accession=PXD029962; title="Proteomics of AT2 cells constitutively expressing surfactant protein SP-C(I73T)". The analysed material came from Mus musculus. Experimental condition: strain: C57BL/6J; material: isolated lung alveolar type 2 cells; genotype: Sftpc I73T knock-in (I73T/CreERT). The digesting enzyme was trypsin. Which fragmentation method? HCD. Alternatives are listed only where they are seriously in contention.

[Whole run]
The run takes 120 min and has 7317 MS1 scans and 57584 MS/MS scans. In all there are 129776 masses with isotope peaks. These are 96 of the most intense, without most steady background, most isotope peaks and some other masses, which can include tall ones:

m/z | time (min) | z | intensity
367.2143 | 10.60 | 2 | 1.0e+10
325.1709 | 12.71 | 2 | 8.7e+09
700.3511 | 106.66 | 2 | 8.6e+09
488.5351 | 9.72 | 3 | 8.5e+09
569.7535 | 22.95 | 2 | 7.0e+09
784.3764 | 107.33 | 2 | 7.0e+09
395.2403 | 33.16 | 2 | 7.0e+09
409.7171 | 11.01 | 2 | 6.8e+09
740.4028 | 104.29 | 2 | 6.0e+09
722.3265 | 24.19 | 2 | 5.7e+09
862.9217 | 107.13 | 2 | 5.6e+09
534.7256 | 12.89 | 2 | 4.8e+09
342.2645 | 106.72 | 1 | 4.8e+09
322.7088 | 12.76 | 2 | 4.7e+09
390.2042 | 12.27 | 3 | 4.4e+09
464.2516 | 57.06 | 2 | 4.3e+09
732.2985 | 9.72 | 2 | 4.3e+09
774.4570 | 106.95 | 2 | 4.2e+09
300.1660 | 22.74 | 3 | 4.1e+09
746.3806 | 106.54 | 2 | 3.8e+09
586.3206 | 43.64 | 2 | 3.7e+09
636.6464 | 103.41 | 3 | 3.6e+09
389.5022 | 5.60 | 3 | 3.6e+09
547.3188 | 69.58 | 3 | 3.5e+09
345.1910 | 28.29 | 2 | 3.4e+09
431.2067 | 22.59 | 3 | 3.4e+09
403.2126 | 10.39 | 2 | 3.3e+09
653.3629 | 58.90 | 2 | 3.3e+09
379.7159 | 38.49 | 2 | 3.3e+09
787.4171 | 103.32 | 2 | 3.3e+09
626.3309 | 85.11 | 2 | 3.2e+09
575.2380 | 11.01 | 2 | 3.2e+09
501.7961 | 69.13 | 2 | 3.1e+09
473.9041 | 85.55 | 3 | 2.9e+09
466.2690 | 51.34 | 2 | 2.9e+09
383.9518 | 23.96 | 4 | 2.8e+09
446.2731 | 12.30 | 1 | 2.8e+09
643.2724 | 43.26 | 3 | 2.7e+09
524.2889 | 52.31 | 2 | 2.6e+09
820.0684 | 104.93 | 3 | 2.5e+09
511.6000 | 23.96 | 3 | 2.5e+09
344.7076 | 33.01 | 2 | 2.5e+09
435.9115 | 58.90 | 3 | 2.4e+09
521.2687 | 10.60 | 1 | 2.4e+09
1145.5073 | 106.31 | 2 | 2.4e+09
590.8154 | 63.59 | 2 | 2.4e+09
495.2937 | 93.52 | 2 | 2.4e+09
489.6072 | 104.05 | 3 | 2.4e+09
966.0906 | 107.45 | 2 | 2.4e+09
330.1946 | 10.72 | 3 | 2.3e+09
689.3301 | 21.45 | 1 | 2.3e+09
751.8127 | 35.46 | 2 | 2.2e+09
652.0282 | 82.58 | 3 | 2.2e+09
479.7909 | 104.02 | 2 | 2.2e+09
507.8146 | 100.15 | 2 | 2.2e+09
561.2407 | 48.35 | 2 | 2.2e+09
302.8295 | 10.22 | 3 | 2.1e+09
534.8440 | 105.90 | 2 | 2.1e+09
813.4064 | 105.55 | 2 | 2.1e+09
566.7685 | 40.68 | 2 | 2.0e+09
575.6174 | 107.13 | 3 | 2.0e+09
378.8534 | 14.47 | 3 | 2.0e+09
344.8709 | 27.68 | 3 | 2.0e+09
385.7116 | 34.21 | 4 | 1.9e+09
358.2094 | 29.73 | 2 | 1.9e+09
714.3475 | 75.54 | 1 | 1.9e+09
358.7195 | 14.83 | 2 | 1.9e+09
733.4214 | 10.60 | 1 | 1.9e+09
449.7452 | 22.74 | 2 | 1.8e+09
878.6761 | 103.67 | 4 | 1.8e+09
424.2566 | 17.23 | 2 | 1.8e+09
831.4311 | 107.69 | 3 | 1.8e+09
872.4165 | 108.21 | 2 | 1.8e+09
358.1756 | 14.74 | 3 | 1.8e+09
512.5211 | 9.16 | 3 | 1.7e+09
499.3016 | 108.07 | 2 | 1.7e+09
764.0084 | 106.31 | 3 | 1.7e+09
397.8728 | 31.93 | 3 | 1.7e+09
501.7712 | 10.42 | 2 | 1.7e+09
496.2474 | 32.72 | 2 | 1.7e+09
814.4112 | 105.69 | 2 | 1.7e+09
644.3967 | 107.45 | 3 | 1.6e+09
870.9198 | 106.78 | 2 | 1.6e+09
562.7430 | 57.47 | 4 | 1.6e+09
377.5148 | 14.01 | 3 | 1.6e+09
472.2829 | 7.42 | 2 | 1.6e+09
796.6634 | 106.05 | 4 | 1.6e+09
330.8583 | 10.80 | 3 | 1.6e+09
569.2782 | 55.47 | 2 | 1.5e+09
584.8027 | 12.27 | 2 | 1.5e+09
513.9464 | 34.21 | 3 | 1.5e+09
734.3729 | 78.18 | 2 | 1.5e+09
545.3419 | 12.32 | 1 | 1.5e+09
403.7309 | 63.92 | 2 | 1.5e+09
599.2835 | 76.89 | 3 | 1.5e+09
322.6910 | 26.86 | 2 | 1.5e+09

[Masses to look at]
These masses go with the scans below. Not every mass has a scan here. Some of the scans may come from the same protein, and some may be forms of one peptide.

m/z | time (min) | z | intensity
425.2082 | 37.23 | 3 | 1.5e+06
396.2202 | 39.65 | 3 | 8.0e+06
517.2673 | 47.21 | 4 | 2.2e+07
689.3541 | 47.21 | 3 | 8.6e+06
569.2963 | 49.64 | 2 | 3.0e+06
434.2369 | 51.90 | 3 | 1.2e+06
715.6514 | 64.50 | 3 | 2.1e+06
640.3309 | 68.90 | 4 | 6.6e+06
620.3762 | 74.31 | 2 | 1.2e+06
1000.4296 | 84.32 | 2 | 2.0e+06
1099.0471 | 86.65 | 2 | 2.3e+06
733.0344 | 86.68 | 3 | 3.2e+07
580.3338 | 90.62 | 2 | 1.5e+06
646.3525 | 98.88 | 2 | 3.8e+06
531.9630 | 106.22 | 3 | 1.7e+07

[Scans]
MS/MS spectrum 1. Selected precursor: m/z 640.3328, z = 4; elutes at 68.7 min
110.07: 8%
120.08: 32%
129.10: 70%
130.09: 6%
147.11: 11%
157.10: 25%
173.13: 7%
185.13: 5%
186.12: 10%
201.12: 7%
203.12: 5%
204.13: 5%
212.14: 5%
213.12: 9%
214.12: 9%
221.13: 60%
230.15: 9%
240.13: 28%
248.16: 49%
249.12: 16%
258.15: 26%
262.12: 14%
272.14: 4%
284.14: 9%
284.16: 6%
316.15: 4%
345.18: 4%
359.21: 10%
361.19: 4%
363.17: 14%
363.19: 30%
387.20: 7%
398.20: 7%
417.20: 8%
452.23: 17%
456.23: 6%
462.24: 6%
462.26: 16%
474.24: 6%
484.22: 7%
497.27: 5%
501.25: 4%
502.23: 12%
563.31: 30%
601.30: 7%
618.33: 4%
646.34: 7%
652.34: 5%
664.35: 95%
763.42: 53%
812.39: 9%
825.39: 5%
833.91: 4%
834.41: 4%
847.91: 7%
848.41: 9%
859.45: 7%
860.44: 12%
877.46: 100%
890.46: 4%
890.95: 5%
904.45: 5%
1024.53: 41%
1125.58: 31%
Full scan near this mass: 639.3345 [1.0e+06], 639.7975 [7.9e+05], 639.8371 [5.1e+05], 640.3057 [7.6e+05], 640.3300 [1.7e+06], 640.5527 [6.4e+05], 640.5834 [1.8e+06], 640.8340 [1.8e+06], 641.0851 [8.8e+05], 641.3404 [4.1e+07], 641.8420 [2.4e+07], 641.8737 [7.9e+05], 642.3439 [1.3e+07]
Candidate: DRPQNVDISRPSEEALVTVPAHQ - 90%
Protein: 6-phosphofructo-2-kinase/fructose-2,6-bisphosphatase 4 (Pfkfb4, Q6DTY7)
Peak annotations:
y2 284.14
y4 452.23
y6 652.34
b7 825.39
b14^2+ 812.39
b15^2+ 847.91
b16^2+ 904.45
immonium H 110.07
b15^2+ isotope 848.41

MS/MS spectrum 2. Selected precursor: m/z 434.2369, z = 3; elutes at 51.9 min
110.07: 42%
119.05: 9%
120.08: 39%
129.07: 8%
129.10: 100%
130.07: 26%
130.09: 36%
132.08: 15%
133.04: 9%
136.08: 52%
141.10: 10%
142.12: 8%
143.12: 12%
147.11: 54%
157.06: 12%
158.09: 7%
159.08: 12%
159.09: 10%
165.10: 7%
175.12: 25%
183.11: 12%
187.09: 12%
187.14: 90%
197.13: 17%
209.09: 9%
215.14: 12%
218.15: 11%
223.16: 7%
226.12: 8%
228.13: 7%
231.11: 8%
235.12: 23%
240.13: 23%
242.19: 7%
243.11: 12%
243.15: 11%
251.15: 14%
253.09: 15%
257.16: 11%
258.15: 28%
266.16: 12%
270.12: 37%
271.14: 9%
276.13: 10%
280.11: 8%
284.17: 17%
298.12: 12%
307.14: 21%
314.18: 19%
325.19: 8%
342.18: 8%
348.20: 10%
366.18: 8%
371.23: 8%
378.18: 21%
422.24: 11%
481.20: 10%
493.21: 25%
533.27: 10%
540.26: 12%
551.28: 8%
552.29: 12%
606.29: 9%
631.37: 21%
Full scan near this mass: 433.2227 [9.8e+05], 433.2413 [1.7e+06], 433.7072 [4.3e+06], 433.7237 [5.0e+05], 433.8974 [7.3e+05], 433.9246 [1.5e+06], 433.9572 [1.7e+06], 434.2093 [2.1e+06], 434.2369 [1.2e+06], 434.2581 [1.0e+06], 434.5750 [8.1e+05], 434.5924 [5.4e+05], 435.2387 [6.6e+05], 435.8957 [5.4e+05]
Candidate: LKEPLNLDAC(cam)K - 99%
Protein: Uroplakin-1b (Upk1b, Q9Z2C6)
Peak annotations:
y1 147.11
y2 307.14
y3 378.18
y4 493.21
y5 606.29
b2 242.19
b3 371.23
y1-18 129.10
y1-17 130.09
immonium C(cam) 133.04

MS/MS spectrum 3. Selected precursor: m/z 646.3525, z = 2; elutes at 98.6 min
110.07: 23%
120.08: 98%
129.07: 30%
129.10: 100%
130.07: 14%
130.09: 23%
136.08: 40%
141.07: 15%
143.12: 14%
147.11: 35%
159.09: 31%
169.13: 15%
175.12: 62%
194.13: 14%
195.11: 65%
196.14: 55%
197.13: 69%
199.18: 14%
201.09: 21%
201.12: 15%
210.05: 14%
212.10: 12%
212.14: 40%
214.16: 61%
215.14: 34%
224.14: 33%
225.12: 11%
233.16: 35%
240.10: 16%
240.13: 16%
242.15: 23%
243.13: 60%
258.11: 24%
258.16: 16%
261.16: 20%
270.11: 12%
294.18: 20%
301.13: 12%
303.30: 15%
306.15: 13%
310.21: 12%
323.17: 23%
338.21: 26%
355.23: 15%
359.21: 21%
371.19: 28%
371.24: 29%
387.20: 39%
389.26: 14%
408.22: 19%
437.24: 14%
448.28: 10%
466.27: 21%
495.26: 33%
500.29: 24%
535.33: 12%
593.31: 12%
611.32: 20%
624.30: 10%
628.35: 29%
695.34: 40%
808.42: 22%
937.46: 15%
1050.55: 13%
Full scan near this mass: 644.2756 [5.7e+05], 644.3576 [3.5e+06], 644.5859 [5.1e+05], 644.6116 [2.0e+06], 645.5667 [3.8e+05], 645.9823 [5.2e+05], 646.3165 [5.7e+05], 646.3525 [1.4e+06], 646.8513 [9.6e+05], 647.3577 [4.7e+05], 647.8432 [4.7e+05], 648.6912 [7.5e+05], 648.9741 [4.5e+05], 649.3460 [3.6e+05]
Candidate: QLLEIAESNFK - 99%
Protein: Ankyrin repeat domain-containing protein 42 (Ankrd42, Q3V096)
Peak annotations:
y1 147.11
y2 294.18
y3 408.22
y4 495.26
y5 624.30
y6 695.34
y7 808.42
y8 937.46
y9 1050.55
b2 242.15
b3 355.23
y1-18 129.10
y1-17 130.09
b2-18 224.14
b2-17 225.12
b3-17 338.21
b4-18 466.27
a2 214.16
immonium F 120.08

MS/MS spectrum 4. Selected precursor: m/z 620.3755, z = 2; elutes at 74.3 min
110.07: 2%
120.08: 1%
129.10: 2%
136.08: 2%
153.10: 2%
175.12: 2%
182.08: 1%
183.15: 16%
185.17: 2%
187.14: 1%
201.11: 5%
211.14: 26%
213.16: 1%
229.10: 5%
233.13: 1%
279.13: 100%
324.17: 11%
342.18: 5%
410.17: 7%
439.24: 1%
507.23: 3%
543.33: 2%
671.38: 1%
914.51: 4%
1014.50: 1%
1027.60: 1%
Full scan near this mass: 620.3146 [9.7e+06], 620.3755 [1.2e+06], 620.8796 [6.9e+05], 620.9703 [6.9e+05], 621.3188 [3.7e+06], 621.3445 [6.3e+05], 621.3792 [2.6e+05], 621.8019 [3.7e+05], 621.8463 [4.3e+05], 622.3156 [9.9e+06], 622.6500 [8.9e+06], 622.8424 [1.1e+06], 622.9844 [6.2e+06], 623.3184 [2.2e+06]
Candidate: VLIGSVQPGTLR - 90%
Protein: Centrosome-associated protein 350 (Cep350, E9Q309)
Peak annotations:
y1 175.12
y5 543.33
y6 671.38
y9 914.51
y10 1027.60
b2 213.16
a2 185.17

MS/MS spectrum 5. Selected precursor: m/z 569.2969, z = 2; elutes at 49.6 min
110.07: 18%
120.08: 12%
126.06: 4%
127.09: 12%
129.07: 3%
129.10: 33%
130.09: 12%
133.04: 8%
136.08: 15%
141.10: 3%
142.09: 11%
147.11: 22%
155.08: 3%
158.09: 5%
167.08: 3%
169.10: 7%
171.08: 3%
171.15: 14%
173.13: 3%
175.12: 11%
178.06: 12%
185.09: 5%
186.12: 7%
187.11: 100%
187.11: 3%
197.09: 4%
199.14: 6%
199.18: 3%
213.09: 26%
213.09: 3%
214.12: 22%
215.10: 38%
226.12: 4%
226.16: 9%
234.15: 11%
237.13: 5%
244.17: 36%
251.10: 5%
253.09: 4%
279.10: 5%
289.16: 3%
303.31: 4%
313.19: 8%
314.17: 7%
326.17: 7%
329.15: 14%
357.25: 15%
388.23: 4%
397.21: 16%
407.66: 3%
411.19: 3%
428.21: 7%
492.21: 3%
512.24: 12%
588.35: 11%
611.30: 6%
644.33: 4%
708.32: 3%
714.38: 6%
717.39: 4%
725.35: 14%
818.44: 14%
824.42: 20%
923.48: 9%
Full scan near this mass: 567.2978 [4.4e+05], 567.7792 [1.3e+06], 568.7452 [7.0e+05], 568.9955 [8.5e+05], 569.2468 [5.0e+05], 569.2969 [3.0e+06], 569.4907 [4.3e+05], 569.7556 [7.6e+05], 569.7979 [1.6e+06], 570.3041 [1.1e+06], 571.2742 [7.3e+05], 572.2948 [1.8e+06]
Candidate: DVVVNVDYSK - 99%
Protein: Solute carrier family 12 member 2 (Slc12a2, P55012)
Peak annotations:
y1 147.11
y2 234.15
y3 397.21
y4 512.24
y5 611.30
y6 725.35
y7 824.42
y8 923.48
b2 215.10
b3 314.17
y1-18 129.10
y1-17 130.09
y6-17 708.32
b2-18 197.09
a2 187.11
VV-28 internal 171.15
VN-28 internal 186.12
VV internal 199.14
VN internal 214.12
YS internal 251.10
DY internal 279.10
VVN internal 313.19
NVD internal 329.15
VNVD internal 428.21
NVDY internal 492.21
immonium Y 136.08

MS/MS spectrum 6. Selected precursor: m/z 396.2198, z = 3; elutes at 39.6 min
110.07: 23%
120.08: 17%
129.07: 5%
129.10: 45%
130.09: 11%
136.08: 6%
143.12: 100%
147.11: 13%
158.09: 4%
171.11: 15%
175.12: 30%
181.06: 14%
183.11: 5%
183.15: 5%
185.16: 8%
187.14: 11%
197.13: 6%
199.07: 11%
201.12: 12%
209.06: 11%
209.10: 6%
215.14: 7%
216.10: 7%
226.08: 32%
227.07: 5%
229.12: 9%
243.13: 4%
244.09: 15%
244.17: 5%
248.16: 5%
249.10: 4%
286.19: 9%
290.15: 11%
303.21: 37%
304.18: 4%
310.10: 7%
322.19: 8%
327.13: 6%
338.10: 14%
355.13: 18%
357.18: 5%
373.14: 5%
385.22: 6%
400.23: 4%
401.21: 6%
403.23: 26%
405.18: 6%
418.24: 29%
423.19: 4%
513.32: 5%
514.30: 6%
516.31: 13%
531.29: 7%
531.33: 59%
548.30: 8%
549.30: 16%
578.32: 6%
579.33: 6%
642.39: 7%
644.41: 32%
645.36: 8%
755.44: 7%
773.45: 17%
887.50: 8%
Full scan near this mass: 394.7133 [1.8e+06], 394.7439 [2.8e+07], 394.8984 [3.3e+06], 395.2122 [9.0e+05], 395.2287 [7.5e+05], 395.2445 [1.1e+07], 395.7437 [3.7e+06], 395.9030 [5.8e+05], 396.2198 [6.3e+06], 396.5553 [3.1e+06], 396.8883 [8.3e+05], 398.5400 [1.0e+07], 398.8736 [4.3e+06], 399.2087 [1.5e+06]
Candidate: AVENELLDRK - 99%
Protein: Glutathione synthetase (Gss, P51855)
Peak annotations:
y1 147.11
y2 303.21
y3 418.24
y4 531.33
y5 644.41
y6 773.45
y7 887.50
b2 171.11
y1-18 129.10
y1-17 130.09
y2-17 286.19
y3-18 400.23
y3-17 401.21
y4-18 513.32
y4-17 514.30
y6-18 755.44
y9-18^2+ 549.30
a2 143.12
VE-28 internal 201.12
EL-28 internal 215.14
EN-28 internal 216.10
EN-18 internal 226.08
VE internal 229.12
EL internal 243.13
EN internal 244.09
ENE-18 internal 355.13
NEL internal 357.18
ENE internal 373.14
LDR internal 385.22

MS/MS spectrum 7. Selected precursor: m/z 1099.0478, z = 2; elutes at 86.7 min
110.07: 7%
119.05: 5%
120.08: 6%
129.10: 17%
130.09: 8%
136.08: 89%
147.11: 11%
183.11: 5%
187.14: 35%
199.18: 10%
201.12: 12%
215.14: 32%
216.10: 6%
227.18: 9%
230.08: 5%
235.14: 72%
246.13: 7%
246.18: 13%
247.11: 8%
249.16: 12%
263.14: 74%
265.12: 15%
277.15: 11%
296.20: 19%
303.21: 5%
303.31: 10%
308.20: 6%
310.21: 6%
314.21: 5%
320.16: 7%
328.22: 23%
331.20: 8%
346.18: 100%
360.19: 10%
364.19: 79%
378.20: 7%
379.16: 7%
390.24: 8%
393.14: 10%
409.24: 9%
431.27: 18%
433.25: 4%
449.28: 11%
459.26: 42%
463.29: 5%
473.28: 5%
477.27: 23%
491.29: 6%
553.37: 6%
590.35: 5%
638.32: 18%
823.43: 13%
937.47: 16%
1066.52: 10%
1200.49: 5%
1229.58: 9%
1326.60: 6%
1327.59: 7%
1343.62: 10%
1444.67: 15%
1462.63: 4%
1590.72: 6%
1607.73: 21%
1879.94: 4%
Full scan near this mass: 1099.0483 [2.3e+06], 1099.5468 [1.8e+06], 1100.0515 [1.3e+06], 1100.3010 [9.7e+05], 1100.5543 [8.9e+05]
Candidate: YVTLIYTNYENGKNDYVK - 99%
Protein: Glutathione S-transferase P 1 (Gstp1, P19157)
Peak annotations:
y1 147.11
y2 246.18
y3 409.24
y5 638.32
y7 823.43
y8 937.47
y9 1066.52
y10 1229.58
y11 1343.62
y12 1444.67
y13 1607.73
b2 263.14
b3 364.19
b4 477.27
b5 590.35
y1-18 129.10
y1-17 130.09
y11-17 1326.60
y13-17 1590.72
b3-18 346.18
b4-18 459.26
a2 235.14
a4 449.28
VT-18 internal 183.11
TL-28 internal 187.14
LI-28 internal 199.18
VT internal 201.12
TL internal 215.14
TN internal 216.10
LI internal 227.18
ND internal 230.08
YT-18 internal 247.11
IY-28 internal 249.16
YT internal 265.12
IY internal 277.15
VTL-18 internal 296.20
TLI-18 internal 310.21
VTL internal 314.21
TLI internal 328.22
IYT-18 internal 360.19
IYT internal 378.20
YTN internal 379.16
LIY internal 390.24
NDY internal 393.14
TLIY internal 491.29
immonium Y 136.08
y11-17 isotope 1327.59

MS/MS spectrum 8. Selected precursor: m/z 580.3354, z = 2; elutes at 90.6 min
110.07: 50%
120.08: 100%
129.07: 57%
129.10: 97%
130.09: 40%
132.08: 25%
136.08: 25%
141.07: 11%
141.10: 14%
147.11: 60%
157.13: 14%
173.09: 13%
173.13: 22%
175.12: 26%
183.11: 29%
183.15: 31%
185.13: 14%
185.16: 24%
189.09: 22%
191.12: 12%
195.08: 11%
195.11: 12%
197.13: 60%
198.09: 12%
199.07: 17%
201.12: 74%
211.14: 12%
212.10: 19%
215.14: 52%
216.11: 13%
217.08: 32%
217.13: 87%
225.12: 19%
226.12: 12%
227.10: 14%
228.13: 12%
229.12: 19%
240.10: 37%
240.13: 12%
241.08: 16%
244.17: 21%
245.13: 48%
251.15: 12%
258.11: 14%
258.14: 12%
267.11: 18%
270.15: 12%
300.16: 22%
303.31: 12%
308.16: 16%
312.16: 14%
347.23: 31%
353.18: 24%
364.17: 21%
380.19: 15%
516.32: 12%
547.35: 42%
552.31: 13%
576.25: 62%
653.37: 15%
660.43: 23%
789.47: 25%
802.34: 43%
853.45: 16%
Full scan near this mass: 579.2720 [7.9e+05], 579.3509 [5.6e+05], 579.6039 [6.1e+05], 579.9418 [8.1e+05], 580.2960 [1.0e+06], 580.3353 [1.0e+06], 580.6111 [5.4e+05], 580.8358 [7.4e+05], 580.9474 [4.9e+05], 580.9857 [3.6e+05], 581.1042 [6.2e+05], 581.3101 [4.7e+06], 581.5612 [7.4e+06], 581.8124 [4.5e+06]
Candidate: ELQELSLSIK - 95%
Protein: E3 UFM1-protein ligase 1 (Ufl1, Q8CCJ3)
Peak annotations:
y1 147.11
y3 347.23
y5 547.35
y6 660.43
y7 789.47
y1-18 129.10
y1-17 130.09
b2-18 225.12
b3-18 353.18
a2 215.14

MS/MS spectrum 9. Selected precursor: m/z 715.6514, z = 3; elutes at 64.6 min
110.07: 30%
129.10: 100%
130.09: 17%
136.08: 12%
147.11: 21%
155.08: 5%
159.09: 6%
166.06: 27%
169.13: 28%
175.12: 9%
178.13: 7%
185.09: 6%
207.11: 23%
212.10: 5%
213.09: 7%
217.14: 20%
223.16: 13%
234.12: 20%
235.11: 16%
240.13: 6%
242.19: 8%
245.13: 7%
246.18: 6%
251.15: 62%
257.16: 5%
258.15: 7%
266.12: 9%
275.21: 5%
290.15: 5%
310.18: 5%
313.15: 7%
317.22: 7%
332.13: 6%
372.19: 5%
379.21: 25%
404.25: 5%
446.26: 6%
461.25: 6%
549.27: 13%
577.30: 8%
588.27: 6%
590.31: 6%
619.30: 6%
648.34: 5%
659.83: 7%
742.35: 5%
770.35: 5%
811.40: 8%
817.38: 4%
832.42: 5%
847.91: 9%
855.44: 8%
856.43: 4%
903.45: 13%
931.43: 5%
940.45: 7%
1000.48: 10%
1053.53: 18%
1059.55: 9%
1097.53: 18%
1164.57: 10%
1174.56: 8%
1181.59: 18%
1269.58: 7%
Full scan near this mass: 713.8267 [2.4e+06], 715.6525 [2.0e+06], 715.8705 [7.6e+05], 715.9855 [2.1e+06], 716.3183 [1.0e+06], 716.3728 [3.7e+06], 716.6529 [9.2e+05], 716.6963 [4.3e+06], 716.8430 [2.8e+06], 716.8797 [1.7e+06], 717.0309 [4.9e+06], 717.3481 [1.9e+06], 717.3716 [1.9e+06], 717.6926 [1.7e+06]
Candidate: LMLQDHC(cam)C(cam)GVNGPSDWQK - 90%
Protein: Uroplakin-1b (Upk1b, Q9Z2C6)
Peak annotations:
y1 147.11
y3 461.25
y7 817.38
y8 931.43
b2 245.13
y1-18 129.10
y1-17 130.09
y2-18 257.16
y2-17 258.15
y6-18 742.35
a2 217.14
immonium H 110.07
immonium W 159.09

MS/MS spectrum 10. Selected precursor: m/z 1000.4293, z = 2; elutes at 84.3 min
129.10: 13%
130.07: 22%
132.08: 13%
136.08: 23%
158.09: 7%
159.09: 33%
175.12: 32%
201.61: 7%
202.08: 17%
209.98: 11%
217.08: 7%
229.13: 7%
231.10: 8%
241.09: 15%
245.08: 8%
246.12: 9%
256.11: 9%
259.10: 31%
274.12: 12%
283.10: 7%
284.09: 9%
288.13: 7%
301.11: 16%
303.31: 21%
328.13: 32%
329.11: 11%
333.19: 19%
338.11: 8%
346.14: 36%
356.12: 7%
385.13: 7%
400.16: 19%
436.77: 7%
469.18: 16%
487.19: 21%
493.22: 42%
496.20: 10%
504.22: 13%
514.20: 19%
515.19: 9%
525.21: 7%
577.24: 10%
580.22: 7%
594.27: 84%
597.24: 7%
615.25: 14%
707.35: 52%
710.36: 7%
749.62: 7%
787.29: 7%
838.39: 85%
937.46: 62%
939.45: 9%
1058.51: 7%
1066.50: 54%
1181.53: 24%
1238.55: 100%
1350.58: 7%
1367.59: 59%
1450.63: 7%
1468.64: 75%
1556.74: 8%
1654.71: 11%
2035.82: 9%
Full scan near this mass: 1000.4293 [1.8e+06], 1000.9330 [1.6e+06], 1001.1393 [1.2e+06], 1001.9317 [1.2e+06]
Candidate: SGNSWTEGDEVMLTC(cam)SAR - 99%
Protein: Basal cell adhesion molecule (Bcam, Q9R069)
Peak annotations:
y1 175.12
y3 333.19
y4 493.22
y5 594.27
y6 707.35
y7 838.39
y8 937.46
y9 1066.50
y10 1181.53
y11 1238.55
y12 1367.59
y13 1468.64
y14 1654.71
b3 259.10
b4 346.14
y1-17 158.09
y2-17 229.13
y5-17 577.24
y13-18 1450.63
b3-18 241.09
b4-18 328.13
b4-17 329.11
b5-18 514.20
b5-17 515.19
b6-18 615.25
NS internal 202.08
DE-28 internal 217.08
TE internal 231.10
DE internal 245.08
SW-28 internal 246.12
SW-18 internal 256.11
SW internal 274.12
WT internal 288.13
immonium W 159.09

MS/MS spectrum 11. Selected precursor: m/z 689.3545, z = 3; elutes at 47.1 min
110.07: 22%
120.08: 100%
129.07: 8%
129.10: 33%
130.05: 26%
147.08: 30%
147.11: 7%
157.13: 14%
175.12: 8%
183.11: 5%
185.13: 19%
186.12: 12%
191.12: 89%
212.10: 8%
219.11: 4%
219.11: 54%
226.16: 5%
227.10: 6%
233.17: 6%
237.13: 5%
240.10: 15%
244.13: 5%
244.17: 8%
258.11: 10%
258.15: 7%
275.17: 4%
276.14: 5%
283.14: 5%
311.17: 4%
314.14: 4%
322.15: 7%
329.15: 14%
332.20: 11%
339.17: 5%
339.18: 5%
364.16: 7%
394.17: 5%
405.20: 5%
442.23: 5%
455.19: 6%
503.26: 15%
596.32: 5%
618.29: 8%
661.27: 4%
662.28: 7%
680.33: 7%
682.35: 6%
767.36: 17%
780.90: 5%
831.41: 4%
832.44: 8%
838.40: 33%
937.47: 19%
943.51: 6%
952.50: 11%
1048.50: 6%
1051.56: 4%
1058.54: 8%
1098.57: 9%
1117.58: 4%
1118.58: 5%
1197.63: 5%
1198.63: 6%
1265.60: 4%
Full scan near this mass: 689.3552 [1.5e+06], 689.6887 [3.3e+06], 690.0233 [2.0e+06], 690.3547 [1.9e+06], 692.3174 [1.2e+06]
Candidate: AFLSSPEHVNRPIN(deam)GNGKQ - 95%
Protein: Glutathione S-transferase P 1 (Gstp1, P19157) (or a close relative)
Peak annotations:
y1 147.08
y2 275.17
y5 503.26
y6 618.29
y10 1098.57
y11 1197.63
y14^2+ 780.90
b2 219.11
b3 332.20
y1-18 129.07
y1-17 130.05
y2-17 258.15
a2 191.12
GK internal 186.12
PE internal 227.10
HV internal 237.13
SPE internal 314.14
PEH internal 364.16
immonium H 110.07
immonium F 120.08
y11 isotope 1198.63

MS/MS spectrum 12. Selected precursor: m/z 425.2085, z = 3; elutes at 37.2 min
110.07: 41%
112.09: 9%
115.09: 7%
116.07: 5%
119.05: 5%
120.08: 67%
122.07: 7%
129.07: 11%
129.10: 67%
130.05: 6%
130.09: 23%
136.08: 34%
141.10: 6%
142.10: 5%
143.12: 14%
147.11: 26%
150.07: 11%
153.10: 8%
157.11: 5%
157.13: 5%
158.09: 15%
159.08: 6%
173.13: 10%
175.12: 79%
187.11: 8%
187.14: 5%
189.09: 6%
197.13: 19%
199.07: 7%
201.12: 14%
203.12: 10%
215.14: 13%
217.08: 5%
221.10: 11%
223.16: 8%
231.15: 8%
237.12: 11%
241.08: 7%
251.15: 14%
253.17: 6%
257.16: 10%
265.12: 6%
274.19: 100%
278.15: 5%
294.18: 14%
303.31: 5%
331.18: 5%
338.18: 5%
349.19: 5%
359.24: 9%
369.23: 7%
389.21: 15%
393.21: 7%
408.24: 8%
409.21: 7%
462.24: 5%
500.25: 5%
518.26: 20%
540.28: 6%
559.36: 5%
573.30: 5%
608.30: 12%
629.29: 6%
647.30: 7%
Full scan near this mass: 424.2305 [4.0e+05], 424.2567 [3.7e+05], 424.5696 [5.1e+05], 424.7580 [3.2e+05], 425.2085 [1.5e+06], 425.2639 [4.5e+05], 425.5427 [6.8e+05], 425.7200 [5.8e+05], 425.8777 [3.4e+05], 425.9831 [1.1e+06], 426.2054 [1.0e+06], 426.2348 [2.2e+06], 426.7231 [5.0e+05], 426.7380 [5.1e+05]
Candidate: KTYFSEEDVR - 99%
Protein: NLR family member X1 (Nlrx1, Q3TL44)
Peak annotations:
y1 175.12
y2 274.19
y3 389.21
y4 518.26
y5 647.30
b3 393.21
b4 540.28
y1-18 157.11
y1-17 158.09
y2-17 257.16
y4-18 500.25
y5-18 629.29
SE-28 internal 189.09
SE-18 internal 199.07
SE internal 217.08
TY-28 internal 237.12
TY internal 265.12
immonium R-17 112.09
immonium F 120.08
immonium Y 136.08

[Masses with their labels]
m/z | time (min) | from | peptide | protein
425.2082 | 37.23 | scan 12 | KTYFSEEDVR | Nlrx1
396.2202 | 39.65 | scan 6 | AVENELLDRK | Gss
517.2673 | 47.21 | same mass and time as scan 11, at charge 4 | AFLSSPEHVNRPIN(deam)GNGKQ | Gstp1 (or a close relative)
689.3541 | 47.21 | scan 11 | AFLSSPEHVNRPIN(deam)GNGKQ | Gstp1 (or a close relative)
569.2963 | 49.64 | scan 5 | DVVVNVDYSK | Slc12a2
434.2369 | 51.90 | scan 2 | LKEPLNLDAC(cam)K | Upk1b
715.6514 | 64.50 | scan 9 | LMLQDHC(cam)C(cam)GVNGPSDWQK | Upk1b
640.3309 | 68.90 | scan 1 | DRPQNVDISRPSEEALVTVPAHQ | Pfkfb4
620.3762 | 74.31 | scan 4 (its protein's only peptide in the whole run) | VLIGSVQPGTLR | Cep350 (rests on one peptide)
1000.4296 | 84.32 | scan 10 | SGNSWTEGDEVMLTC(cam)SAR | Bcam
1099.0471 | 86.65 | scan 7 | YVTLIYTNYENGKNDYVK | Gstp1
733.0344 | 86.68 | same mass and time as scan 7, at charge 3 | YVTLIYTNYENGKNDYVK | Gstp1
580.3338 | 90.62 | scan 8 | ELQELSLSIK | Ufl1
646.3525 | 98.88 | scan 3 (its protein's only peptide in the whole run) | QLLEIAESNFK | Ankrd42 (rests on one peptide)
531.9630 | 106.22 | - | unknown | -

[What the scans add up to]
- Scans 2 and 9: 2 peptides of Uroplakin-1b (Upk1b, Q9Z2C6). These scans cover residues 153-170 and 196-206 of its 260 residues.
- Scans 7 and 11: 2 peptides of Glutathione S-transferase P 1 (Gstp1, P19157). These scans cover residues 104-121 and 192-210 of its 210 residues. 1 of the peptides could also come from a close relative.